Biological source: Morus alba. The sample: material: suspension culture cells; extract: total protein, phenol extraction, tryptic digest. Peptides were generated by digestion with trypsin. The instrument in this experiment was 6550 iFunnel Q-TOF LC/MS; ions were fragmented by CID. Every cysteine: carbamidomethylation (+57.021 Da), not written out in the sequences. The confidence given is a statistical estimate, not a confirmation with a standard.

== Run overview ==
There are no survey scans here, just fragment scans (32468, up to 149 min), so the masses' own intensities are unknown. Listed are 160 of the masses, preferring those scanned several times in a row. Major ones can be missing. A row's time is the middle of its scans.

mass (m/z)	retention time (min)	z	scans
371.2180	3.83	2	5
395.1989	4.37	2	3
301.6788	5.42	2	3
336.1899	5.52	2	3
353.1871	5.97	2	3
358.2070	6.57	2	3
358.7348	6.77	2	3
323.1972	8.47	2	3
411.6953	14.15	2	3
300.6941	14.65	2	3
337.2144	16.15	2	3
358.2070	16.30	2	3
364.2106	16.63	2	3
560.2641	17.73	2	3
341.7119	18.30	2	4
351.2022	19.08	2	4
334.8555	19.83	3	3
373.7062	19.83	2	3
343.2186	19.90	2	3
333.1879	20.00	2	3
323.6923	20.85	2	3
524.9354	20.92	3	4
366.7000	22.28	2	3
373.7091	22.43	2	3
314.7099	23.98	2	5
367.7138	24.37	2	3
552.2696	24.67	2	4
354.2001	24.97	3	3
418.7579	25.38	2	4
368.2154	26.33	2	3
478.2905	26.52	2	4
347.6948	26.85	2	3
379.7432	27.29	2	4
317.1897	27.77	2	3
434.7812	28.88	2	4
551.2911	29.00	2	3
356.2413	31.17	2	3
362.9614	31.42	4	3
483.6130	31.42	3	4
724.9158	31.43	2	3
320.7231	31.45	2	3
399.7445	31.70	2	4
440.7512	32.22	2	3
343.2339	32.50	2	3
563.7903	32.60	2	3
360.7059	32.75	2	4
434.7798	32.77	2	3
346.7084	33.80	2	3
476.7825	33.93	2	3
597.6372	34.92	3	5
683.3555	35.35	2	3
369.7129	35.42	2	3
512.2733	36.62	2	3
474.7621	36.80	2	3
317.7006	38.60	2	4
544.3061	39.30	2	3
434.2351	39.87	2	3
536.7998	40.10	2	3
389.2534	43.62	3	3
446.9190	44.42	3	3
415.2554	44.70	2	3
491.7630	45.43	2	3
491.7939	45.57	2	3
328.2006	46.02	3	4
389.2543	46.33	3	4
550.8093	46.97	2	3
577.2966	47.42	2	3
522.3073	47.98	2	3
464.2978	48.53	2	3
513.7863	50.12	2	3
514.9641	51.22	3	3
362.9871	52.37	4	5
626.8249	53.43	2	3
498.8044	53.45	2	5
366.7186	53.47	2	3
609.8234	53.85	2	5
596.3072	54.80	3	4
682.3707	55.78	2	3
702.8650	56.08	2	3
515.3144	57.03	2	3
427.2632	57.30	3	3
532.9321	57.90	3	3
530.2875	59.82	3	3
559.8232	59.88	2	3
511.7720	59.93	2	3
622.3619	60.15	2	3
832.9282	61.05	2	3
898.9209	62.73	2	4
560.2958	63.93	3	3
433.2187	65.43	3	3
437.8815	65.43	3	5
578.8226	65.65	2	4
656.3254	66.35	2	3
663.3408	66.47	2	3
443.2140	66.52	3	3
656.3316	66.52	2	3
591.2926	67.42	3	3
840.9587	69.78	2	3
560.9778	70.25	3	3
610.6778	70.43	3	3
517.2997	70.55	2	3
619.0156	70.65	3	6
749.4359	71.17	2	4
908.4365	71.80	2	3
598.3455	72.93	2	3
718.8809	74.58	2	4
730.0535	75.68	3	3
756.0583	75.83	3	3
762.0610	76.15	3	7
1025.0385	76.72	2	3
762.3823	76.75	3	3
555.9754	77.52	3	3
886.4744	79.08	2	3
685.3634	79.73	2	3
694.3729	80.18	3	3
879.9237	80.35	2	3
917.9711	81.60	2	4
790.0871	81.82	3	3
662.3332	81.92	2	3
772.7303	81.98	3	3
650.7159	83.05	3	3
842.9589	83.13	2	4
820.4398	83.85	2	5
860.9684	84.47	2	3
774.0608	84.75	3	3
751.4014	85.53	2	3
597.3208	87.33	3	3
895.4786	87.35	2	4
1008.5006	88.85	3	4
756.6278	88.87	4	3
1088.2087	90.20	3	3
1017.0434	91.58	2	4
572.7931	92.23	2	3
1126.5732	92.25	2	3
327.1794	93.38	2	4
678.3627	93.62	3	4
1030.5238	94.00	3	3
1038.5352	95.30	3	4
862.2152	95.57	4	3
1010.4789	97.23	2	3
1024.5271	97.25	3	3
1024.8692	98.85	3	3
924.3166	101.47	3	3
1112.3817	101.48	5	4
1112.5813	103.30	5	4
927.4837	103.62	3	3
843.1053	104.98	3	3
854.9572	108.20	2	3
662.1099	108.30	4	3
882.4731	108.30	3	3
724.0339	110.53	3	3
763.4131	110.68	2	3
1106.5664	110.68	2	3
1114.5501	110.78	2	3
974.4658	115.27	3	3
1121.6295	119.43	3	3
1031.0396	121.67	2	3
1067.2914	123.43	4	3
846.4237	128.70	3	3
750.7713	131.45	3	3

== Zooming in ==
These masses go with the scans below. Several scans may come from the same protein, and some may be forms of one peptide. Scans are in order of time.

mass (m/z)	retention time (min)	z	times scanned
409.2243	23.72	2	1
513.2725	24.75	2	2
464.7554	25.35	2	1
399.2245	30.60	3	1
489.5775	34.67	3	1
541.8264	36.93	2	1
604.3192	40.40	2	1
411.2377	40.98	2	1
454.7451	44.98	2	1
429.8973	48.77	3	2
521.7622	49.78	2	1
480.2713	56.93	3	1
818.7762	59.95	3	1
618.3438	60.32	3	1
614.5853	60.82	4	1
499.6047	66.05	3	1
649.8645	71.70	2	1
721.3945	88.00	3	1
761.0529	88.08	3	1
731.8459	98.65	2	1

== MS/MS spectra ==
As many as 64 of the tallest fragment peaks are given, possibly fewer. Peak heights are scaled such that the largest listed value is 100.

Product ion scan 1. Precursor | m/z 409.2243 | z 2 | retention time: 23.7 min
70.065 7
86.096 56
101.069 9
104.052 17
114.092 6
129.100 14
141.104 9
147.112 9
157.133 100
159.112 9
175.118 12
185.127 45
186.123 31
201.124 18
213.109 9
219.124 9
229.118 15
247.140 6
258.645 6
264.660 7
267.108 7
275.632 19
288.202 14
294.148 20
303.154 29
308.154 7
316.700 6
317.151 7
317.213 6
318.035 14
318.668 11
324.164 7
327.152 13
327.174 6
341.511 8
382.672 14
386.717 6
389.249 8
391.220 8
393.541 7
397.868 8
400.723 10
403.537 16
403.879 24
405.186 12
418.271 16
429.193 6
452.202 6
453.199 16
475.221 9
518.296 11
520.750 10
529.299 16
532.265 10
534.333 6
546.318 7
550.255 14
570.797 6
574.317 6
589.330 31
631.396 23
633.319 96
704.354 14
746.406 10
Interpretation: ALDETLR, 99%
Source protein: 3-dehydroquinate synthase, chloroplastic (L484_026650, W9SKI7, Morus notabilis)
Peaks accounted for: L/I immonium 86.10, a2 157.13, y1 175.12, b2 185.13, y2 288.20, y5-H2O 2+ 308.15, y3 389.25, b4 429.19, y4 518.30, y5 633.32, y6 746.41

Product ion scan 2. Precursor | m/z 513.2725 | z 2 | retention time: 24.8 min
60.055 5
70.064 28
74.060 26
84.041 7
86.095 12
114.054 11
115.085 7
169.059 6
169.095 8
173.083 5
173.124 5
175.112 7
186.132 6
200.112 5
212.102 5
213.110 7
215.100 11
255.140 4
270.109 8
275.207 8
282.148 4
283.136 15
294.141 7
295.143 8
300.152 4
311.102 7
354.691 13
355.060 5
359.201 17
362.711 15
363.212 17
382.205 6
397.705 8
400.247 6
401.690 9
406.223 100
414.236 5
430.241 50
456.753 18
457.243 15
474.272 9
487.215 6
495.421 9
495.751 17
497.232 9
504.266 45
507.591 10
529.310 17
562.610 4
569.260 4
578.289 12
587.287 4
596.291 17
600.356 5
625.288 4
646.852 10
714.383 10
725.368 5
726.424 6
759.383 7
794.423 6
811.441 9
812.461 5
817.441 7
Interpretation: (+42.01)-ATPNAVAPSR, 99%
Source protein: Small ribosomal subunit protein uS2 (L484_003583, W9RF52, Morus notabilis)
Peaks accounted for: P immonium 70.06, T immonium 74.06, b1 114.05, internal-AP 169.10, internal-PN 212.10, b2 215.10, b3-H2O 294.14, y3 359.20, internal-PNAV 382.21, y8-NH3 2+ 397.71, y8 2+ 406.22, y4 430.24, y9 2+ 456.75, b5 497.23, precursor-H2O 2+ 504.27, y5 529.31, b6-H2O 578.29, y6 600.36, y7 714.38, y8-NH3 794.42, y8 811.44

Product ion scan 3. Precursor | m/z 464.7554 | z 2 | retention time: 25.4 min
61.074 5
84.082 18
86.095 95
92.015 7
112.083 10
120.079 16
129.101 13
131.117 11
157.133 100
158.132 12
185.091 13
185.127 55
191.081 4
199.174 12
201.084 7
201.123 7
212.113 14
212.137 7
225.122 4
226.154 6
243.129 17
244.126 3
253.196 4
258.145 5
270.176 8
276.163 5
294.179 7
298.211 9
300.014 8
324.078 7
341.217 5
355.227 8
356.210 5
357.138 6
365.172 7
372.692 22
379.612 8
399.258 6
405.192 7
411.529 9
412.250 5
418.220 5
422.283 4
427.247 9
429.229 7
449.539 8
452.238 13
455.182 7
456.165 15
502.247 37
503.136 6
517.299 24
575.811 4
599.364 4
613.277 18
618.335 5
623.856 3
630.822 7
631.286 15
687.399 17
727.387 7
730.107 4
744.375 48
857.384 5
Interpretation: ALIEPEEK, 98%
Source protein: Glucosidase II subunit alpha (L484_014726, W9R074, Morus notabilis)
Peaks accounted for: L/I immonium 86.10, y1-H2O 129.10, a2 157.13, b2 185.13, y2-H2O 258.15, b3 298.21, y6 2+ 372.69, a4 399.26, y3 405.19, b4 427.25, y7 2+ 429.23, y4 502.25, y5-H2O 613.28, y5 631.29, y6 744.38

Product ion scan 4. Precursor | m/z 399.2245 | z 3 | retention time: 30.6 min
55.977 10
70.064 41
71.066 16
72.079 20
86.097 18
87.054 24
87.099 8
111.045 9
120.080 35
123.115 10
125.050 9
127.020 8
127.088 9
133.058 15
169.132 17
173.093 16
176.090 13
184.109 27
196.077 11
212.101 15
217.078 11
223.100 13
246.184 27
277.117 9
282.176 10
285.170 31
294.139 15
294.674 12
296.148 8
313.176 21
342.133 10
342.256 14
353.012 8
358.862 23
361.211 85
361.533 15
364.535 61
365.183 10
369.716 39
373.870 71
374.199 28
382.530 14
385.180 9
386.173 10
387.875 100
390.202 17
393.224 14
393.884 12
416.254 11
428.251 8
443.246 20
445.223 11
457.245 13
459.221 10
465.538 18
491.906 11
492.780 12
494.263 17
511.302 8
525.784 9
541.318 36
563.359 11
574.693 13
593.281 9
Interpretation: NPVFINQHVK, 99%
Source protein: glycerophosphodiester phosphodiesterase (L484_007122, W9RZM5, Morus notabilis)
Peaks accounted for: P immonium 70.06, V immonium 72.08, L/I immonium 86.10, a1 87.05, F immonium 120.08, a2 184.11, b2 212.10, y2 246.18, b3-NH3 294.14, y5 2+ 313.18, y9 3+ 361.21, y6 2+ 369.72, precursor-H2O 3+ 393.22, y7 2+ 443.25, y8 2+ 492.78, y4-NH3 494.26, y4 511.30, y9 2+ 541.32

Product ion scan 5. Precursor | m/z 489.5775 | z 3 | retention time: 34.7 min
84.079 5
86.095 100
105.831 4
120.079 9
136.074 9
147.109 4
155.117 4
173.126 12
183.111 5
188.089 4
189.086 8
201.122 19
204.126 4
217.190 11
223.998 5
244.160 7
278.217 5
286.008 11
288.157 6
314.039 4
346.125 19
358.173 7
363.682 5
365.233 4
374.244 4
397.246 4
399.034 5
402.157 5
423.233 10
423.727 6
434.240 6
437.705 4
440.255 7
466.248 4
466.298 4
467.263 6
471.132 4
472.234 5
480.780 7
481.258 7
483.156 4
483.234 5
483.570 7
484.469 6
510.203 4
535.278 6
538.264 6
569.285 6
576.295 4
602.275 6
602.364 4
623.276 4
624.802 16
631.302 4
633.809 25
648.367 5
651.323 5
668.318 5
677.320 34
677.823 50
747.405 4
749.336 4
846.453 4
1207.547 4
Interpretation: LSEEYPHVTTYK, 85%
Source protein: Thioredoxin O1 (L484_009848, W9R4T1, Morus notabilis)
Peaks accounted for: L/I immonium 86.10, Y immonium 136.07, a2 173.13, b2-H2O 183.11, b2 201.12, internal-SEE 346.13, y7 2+ 423.23, precursor-H2O 3+ 483.57, y9 2+ 569.29, y10-H2O 2+ 624.80, y10 2+ 633.81, y11-H2O 2+ 668.32, y11 2+ 677.32, y11 2+ iso1 677.82

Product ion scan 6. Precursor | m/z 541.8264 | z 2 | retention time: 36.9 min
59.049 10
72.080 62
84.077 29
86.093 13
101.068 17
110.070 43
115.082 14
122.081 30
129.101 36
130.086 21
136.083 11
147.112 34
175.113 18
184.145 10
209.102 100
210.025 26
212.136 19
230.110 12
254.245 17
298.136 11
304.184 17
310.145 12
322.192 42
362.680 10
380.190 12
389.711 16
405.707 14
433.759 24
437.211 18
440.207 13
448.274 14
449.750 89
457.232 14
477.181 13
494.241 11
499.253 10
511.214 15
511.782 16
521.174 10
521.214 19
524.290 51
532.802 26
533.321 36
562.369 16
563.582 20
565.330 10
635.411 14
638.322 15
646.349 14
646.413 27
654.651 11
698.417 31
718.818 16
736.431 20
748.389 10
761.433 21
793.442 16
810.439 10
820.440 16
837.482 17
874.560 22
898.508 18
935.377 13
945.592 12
Interpretation: HATLVLTTVK, 90%
Source protein: Prolyl endopeptidase (L484_026483, W9QZ00, Morus notabilis)
Peaks accounted for: V immonium 72.08, H immonium 110.07, y1-H2O 129.10, y1-NH3 130.09, y1 147.11, b2 209.10, y4 448.27, precursor-NH3 2+ 533.32, b7 736.43, b8 837.48, y8 874.56, y9 945.59

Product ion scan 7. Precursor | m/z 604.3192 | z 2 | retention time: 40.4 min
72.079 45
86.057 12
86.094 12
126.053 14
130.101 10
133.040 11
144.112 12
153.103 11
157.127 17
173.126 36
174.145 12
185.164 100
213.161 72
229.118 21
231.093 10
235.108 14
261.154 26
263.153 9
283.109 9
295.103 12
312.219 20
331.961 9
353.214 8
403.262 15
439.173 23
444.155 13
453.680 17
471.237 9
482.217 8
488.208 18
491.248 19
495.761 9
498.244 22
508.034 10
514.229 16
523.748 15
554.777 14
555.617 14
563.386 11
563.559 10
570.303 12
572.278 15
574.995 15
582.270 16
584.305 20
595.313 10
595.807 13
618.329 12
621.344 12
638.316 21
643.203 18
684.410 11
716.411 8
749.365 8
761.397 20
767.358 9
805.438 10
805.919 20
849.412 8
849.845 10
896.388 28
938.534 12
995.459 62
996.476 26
Interpretation: VIVEEFDQTK, 90%
Source protein: Glucosidase II subunit alpha (L484_014726, W9R074, Morus notabilis)
Peaks accounted for: V immonium 72.08, L/I immonium 86.09, a2 185.16, b2 213.16, y4 491.25, y8 2+ 498.24, y9 2+ 554.78, b5 570.30, precursor-H2O 2+ 595.31, precursor-NH3 2+ 595.81, y5 638.32, y6 767.36, y7 896.39, y8 995.46

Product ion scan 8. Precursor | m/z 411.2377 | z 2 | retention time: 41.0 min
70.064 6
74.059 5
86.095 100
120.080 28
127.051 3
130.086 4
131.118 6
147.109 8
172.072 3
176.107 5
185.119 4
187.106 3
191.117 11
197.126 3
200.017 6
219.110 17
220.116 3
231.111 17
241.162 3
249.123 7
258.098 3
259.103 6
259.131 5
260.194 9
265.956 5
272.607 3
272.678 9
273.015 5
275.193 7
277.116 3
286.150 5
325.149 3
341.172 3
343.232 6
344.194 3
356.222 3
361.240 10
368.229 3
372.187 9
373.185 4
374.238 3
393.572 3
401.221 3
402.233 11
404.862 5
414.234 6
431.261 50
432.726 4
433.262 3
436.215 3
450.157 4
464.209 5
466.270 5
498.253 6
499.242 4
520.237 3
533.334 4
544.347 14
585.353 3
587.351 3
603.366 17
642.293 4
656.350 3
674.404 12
Interpretation: EFLGNLK picked at isotope +1, 55%
Source protein: a variant or close relative of Glutathione S-transferase (L484_002960, W9RU43, Morus notabilis), if the peptide is right
Peaks accounted for: L/I immonium 86.10, F immonium 120.08, y1-NH3 130.09, internal-GN 172.07, a2 249.12, b2-H2O 259.10, y2 260.19, y5 2+ 272.68, b2 277.12, b3-H2O 372.19, y3 374.24, y4-NH3 414.23, y4 431.26, y5 544.35, b6-H2O 656.35

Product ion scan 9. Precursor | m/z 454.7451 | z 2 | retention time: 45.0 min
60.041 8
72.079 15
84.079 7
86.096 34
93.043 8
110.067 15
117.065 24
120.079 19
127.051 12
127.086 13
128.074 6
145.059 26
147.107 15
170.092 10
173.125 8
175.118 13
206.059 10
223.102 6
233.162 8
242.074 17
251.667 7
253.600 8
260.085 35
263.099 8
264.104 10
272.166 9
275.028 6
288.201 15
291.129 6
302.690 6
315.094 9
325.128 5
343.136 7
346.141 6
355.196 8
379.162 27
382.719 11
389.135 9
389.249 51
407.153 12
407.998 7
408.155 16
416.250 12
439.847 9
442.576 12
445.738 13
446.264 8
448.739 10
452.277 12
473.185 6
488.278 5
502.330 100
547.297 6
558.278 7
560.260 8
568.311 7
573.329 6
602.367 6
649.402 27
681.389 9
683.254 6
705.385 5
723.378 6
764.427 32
Interpretation: GSDFITIR, 99%
Source protein: Glucosidase II subunit alpha (L484_014726, W9R074, Morus notabilis)
Peaks accounted for: L/I immonium 86.10, a2 117.07, F immonium 120.08, b2-H2O 127.05, b2 145.06, y1 175.12, b3-H2O 242.07, y4 2+ 251.67, b3 260.09, internal-DF 263.10, y2 288.20, y6 2+ 382.72, y3 389.25, b4 407.15, precursor-H2O 2+ 445.74, y4 502.33, y5 649.40, y6 764.43

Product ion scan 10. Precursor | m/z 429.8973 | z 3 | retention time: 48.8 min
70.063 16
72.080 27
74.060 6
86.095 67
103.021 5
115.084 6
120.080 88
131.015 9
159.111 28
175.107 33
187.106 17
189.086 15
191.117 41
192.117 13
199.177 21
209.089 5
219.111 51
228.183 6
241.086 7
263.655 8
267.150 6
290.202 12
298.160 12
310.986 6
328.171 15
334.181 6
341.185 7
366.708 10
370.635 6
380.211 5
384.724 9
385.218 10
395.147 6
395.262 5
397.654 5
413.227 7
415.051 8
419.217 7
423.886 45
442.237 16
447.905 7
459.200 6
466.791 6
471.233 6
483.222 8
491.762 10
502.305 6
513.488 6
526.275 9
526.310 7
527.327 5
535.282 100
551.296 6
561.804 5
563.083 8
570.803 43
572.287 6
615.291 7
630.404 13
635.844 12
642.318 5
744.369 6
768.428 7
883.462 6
Interpretation: FASVDLELHTR, 99%
Source protein: oligopeptidase A (L484_016118, W9RQH4, Morus notabilis)
Peaks accounted for: V immonium 72.08, T immonium 74.06, L/I immonium 86.10, F immonium 120.08, internal-SV-CO 159.11, internal-SV 187.11, a2 191.12, b2 219.11, y4 2+ 263.66, y6 2+ 384.72, y3 413.23, precursor-H2O 3+ 423.89, y7 2+ 442.24, y8 2+ 491.76, y9-H2O 2+ 526.28, y4 526.31, y9 2+ 535.28, y10-H2O 2+ 561.80, y10 2+ 570.80, b7-H2O 744.37, y6 768.43, y7 883.46

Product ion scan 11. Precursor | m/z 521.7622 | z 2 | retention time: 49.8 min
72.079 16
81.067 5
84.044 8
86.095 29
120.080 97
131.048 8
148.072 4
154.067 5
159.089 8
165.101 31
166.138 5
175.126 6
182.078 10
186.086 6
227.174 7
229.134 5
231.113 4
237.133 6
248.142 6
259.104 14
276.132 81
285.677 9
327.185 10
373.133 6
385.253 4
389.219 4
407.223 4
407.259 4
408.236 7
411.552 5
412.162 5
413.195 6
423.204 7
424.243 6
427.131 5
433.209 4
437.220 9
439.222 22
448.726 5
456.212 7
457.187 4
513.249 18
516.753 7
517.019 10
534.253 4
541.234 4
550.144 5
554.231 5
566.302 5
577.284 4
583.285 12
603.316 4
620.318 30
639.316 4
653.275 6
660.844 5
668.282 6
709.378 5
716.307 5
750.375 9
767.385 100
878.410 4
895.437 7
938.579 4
Interpretation: FQFMNTVR, 90%
Source protein: Outer envelope pore protein 24 (L484_021189, W9SHG8, Morus notabilis)
Peaks accounted for: V immonium 72.08, Q-NH3 immonium 84.04, F immonium 120.08, a2 248.14, b2-NH3 259.10, b2 276.13, b3 423.20, y7-H2O 2+ 439.22, precursor-NH3 2+ 513.25, y5 620.32, b5 668.28, y6-NH3 750.38, y6 767.39, y7-NH3 878.41, y7 895.44

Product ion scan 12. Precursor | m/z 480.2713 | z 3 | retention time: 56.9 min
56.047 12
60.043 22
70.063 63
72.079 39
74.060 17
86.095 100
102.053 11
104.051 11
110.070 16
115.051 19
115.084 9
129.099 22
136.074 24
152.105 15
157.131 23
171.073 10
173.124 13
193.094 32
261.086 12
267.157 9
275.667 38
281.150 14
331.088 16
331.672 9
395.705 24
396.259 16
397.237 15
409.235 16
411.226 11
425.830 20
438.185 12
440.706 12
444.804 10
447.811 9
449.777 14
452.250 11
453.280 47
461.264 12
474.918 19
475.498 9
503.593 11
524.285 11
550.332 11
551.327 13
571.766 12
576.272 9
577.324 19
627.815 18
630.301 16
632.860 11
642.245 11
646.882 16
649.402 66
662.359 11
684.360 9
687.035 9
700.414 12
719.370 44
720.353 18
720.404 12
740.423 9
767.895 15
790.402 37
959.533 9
Interpretation: KPNLPVAGDWTIK, 95%
Source protein: Glucosidase II subunit alpha (L484_014726, W9R074, Morus notabilis)
Peaks accounted for: P immonium 70.06, V immonium 72.08, y1 2+ 74.06, L/I immonium 86.10, b5-NH3 2+ 267.16, b5 2+ 275.67, y7 2+ 395.71, b4 453.28, b5 550.33, b6 649.40, y5 662.36, y6 719.37, y7 790.40

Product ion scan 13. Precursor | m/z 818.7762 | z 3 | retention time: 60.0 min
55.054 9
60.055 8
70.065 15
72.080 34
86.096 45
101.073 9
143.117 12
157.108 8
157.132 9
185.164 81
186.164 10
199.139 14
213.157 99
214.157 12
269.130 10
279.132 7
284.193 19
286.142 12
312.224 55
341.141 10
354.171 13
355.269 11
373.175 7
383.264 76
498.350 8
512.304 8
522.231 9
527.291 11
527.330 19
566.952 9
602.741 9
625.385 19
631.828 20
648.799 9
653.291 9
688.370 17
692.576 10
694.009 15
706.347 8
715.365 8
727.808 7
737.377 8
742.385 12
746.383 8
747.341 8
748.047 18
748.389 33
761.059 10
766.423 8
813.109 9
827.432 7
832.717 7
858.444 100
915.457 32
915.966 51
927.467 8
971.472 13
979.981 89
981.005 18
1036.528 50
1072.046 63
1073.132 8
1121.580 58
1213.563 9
Interpretation: VIVAIENPQDITVQSARPYGQR, 90%
Source protein: Small ribosomal subunit protein uS2 (L484_003583, W9RF52, Morus notabilis)
Peaks accounted for: P immonium 70.07, V immonium 72.08, L/I immonium 86.10, y1-H2O 157.11, a2 185.16, b2 213.16, internal-IVA 284.19, b3 312.22, internal-ENP 341.14, a4 355.27, b4 383.26, b6 625.39, y11 2+ 631.83, y12 2+ 688.37, y13-NH3 2+ 737.38, y20 3+ 748.05, precursor-NH3 3+ 813.11, y15 2+ 858.44, y16 2+ 915.46, y16 2+ iso1 915.97, y17-NH3 2+ 971.47, y17 2+ 979.98, y18 2+ 1036.53, y19 2+ 1072.05, y20 2+ 1121.58

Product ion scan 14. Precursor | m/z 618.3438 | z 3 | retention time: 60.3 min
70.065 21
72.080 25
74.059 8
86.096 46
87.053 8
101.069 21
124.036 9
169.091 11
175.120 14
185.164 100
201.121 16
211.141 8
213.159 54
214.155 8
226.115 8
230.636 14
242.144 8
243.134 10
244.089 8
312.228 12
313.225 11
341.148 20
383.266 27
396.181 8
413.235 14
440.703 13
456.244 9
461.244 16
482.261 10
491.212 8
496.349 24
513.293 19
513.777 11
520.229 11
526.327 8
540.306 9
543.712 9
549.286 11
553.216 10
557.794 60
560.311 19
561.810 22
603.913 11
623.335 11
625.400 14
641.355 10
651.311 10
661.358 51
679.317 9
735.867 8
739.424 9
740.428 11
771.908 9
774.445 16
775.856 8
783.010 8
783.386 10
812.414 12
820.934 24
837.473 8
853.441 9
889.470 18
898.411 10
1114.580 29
Relative to scan 13, the neutral mass is about 601.30 Da lighter. The peaks in common include that scan's b2, b3, b4 and b6. Moved by the same mass, divided by the ion's charge: scan 13's y15 2+ to 557.79 (y10 2+ here), y18 2+ to 735.87 (y13 2+ here), y20 2+ to 820.93 (y15 2+ here).
Interpretation: VIVAIENPQDITVQSAR, 99%
Source protein: Small ribosomal subunit protein uS2 (L484_003583, W9RF52, Morus notabilis)
Peaks accounted for: P immonium 70.07, V immonium 72.08, T immonium 74.06, L/I immonium 86.10, N immonium 87.05, y1 175.12, a2 185.16, internal-TV 201.12, b2 213.16, internal-IE 243.13, b3 312.23, b4 383.27, internal-VAIE 413.24, y4 461.24, b5 496.35, y10-NH3 2+ 549.29, y10 2+ 557.79, y5 560.31, b6 625.40, y6 661.36, y13 2+ 735.87, b7 739.42, y7 774.45, y15-NH3 2+ 812.41, y15 2+ 820.93, y8 889.47, y10 1114.58

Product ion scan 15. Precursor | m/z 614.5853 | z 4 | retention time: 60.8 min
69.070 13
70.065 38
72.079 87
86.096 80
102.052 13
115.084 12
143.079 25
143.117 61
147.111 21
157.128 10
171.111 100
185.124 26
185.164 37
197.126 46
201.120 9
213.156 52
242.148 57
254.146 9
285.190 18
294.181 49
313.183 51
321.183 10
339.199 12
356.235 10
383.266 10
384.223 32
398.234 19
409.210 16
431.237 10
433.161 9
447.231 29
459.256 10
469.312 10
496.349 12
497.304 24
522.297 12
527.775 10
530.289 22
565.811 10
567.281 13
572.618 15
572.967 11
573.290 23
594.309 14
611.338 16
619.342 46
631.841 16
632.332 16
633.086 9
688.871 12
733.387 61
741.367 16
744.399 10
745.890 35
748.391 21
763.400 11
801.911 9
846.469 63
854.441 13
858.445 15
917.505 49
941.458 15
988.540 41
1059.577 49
Interpretation: VIVAIENPQDITVQSARPYGQR picked at isotope +1, 90%
Source protein: Small ribosomal subunit protein uS2 (L484_003583, W9RF52, Morus notabilis)
Peaks accounted for: P immonium 70.07, V immonium 72.08, L/I immonium 86.10, a2 185.16, b2 213.16, b4 383.27, y12 3+ 459.26, b5 496.35, y11 2+ 631.84, y13 2+ 745.89, y15 2+ 858.45

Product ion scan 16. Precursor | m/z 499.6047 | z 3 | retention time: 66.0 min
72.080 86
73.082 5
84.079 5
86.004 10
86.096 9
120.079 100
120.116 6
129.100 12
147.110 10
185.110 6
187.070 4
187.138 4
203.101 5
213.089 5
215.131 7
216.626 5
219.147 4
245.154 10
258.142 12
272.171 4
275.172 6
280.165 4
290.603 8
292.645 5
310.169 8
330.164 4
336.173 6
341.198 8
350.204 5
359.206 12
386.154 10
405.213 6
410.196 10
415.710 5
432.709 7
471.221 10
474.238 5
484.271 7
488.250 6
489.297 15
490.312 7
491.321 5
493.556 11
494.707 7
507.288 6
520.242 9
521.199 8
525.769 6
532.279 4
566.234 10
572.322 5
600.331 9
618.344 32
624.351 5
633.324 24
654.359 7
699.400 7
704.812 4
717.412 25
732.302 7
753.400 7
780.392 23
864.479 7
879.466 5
Interpretation: KFEDIFVETLQK, 99%
Source protein: glycerophosphodiester phosphodiesterase (L484_007122, W9RZM5, Morus notabilis)
Peaks accounted for: V immonium 72.08, V immonium iso1 73.08, K-NH3 immonium 84.08, L/I immonium 86.10, F immonium 120.08, y4 2+ 245.15, y2-NH3 258.14, y2 275.17, internal-VET 330.16, y6-H2O 2+ 350.20, y6 2+ 359.21, b3 405.21, y4 489.30, b4 520.24, y5-H2O 600.33, y5 618.34, b5 633.32, y6-H2O 699.40, y6 717.41, b6 780.39, y7 864.48, b7 879.47

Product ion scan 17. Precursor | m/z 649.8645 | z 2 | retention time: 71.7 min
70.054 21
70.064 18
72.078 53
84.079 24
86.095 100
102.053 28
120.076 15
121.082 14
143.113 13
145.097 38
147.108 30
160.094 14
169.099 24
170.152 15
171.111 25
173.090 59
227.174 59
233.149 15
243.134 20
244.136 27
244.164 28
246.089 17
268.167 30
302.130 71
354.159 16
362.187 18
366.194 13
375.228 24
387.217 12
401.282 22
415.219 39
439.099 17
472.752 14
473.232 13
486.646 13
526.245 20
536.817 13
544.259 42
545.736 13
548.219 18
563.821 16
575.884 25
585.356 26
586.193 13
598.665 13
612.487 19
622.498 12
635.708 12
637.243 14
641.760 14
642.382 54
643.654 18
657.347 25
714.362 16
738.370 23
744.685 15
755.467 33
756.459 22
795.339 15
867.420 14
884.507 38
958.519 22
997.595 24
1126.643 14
Interpretation: TAEIELGPLDLK, 99%
Source protein: Glucosidase II subunit alpha (L484_014726, W9R074, Morus notabilis)
Peaks accounted for: P immonium 70.06, L/I immonium 86.10, a2 145.10, internal-LG 171.11, b2 173.09, internal-EI 243.13, internal-LGP 268.17, b3 302.13, y3 375.23, b4 415.22, b5-H2O 526.25, b5 544.26, y10 2+ 563.82, y5 585.36, y6 642.38, b6 657.35, b7 714.36, y7 755.47, y8 884.51, y9 997.60, y10 1126.64

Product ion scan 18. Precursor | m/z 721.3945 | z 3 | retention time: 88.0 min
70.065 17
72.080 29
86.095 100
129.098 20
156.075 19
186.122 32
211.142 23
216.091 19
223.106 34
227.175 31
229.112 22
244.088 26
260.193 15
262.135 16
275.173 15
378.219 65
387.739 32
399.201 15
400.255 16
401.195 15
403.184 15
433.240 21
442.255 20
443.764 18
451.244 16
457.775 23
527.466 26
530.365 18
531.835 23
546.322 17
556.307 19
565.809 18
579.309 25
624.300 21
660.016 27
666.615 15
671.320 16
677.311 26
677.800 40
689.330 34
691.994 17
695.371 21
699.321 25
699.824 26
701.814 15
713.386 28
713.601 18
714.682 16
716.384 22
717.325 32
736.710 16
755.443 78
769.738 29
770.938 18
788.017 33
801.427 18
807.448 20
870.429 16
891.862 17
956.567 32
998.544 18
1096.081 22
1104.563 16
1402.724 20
Interpretation: SYPIYIGSGLLDQPELLQR, 85%
Source protein: 3-dehydroquinate synthase, chloroplastic (L484_026650, W9SKI7, Morus notabilis)
Peaks accounted for: P immonium 70.07, L/I immonium 86.10, a2 223.11, y6 2+ 378.22, y7-H2O 2+ 433.24, y7 2+ 442.26, y9 2+ 556.31, b5 624.30, y13 2+ 713.39, y6 755.44, y8 998.54

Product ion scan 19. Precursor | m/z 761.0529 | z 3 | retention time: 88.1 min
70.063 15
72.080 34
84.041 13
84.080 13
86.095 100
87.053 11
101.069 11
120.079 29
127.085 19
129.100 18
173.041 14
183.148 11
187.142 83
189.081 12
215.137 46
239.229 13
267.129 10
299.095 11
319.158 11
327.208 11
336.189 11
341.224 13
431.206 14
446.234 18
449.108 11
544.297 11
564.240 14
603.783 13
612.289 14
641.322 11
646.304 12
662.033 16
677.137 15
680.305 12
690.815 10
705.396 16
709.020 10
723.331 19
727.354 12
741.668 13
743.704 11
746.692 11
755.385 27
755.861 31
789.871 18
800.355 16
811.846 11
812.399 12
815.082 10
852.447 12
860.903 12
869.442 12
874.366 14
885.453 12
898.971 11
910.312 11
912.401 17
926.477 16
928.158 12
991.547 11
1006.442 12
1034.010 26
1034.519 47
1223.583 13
Interpretation: TLSELNITSVPTFHFFQN(+0.98)GK, 50%
Source protein: Thioredoxin O1 (L484_009848, W9R4T1, Morus notabilis), if the peptide is right
Peaks accounted for: P immonium 70.06, V immonium 72.08, K-NH3 immonium 84.08, L/I immonium 86.10, N immonium 87.05, Q immonium 101.07, F immonium 120.08, y1-H2O 129.10, a2 187.14, b2 215.14, y3 319.16, b4 431.21, b5 544.30, y10-NH3 2+ 603.78, y10 2+ 612.29, b6-NH3 641.32, precursor-NH3 3+ 755.39, y13 2+ 755.86, y14 2+ 812.40, y15-NH3 2+ 860.90, y15 2+ 869.44, y18 2+ 1034.01, y18 2+ iso1 1034.52, y10 1223.58

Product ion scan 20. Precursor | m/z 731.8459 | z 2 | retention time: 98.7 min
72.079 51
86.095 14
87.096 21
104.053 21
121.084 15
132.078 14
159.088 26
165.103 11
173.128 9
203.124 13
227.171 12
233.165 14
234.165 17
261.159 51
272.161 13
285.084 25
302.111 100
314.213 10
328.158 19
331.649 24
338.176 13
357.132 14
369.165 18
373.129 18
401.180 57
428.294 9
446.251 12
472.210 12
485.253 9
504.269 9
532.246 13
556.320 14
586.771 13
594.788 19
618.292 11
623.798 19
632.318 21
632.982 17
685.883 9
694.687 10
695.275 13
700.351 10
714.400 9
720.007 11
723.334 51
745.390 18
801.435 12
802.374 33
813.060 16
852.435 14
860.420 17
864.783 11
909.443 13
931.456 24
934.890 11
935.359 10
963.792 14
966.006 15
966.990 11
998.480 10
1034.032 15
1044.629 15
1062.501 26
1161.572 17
Interpretation: WDVMADLFFYR, 99%
Source protein: Small ribosomal subunit protein uS2 (L484_003583, W9RF52, Morus notabilis)
Peaks accounted for: V immonium 72.08, L/I immonium 86.10, M immonium 104.05, W immonium 159.09, b2 302.11, y2 338.18, b3 401.18, y3 485.25, y4 632.32, precursor-NH3 2+ 723.33, y5 745.39, y6 860.42, y7 931.46, y8 1062.50, y9 1161.57

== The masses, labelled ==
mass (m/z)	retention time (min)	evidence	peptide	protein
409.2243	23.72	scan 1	ALDETLR	3-dehydroquinate synthase, chloroplastic (W9SKI7)
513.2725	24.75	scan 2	(+42.01)-ATPNAVAPSR	Small ribosomal subunit protein uS2 (W9RF52)
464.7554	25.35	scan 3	ALIEPEEK	Glucosidase II subunit alpha (W9R074)
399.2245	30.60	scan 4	NPVFINQHVK	glycerophosphodiester phosphodiesterase (W9RZM5)
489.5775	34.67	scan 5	LSEEYPHVTTYK	Thioredoxin O1 (W9R4T1)
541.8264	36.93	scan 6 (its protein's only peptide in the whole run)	HATLVLTTVK	Prolyl endopeptidase (W9QZ00) (rests on one peptide)
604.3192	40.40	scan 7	VIVEEFDQTK	Glucosidase II subunit alpha (W9R074)
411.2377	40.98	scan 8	EFLGNLK picked at isotope +1 (uncertain)	a variant or close relative of Glutathione S-transferase (W9RU43), if the peptide is right
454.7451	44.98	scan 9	GSDFITIR	Glucosidase II subunit alpha (W9R074)
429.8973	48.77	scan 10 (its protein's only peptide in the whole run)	FASVDLELHTR	oligopeptidase A (W9RQH4) (rests on one peptide)
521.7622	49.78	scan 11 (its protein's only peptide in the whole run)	FQFMNTVR	Outer envelope pore protein 24 (W9SHG8) (rests on one peptide)
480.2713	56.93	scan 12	KPNLPVAGDWTIK	Glucosidase II subunit alpha (W9R074)
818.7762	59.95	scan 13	VIVAIENPQDITVQSARPYGQR	Small ribosomal subunit protein uS2 (W9RF52)
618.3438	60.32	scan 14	VIVAIENPQDITVQSAR	Small ribosomal subunit protein uS2 (W9RF52)
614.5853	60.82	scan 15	VIVAIENPQDITVQSARPYGQR picked at isotope +1	Small ribosomal subunit protein uS2 (W9RF52)
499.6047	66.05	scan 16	KFEDIFVETLQK	glycerophosphodiester phosphodiesterase (W9RZM5)
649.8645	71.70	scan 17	TAEIELGPLDLK	Glucosidase II subunit alpha (W9R074)
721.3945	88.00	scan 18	SYPIYIGSGLLDQPELLQR	3-dehydroquinate synthase, chloroplastic (W9SKI7)
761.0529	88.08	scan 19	TLSELNITSVPTFHFFQN(+0.98)GK (only a guess)	Thioredoxin O1 (W9R4T1), if the peptide is right
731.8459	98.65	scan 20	WDVMADLFFYR	Small ribosomal subunit protein uS2 (W9RF52)

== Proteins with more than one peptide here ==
- Scans 1 and 18: 2 peptides of 3-dehydroquinate synthase, chloroplastic (L484_026650, W9SKI7, Morus notabilis). These scans cover residues 169-187 and 511-517 of its 522 residues.
- Scans 2, 13, 14, 15 and 20: 4 peptides of Small ribosomal subunit protein uS2 (L484_003583, W9RF52, Morus notabilis). These scans cover residues 2-11, 69-90 and 200-210 of its 308 residues.
- Scans 3, 7, 9, 12 and 17: 5 peptides of Glucosidase II subunit alpha (L484_014726, W9R074, Morus notabilis). These scans cover residues 121-130, 825-844 and 848-868 of its 870 residues.
- Scans 4 and 16: 2 peptides of glycerophosphodiester phosphodiesterase (L484_007122, W9RZM5, Morus notabilis). These scans cover residues 204-213 and 219-230 of its 415 residues.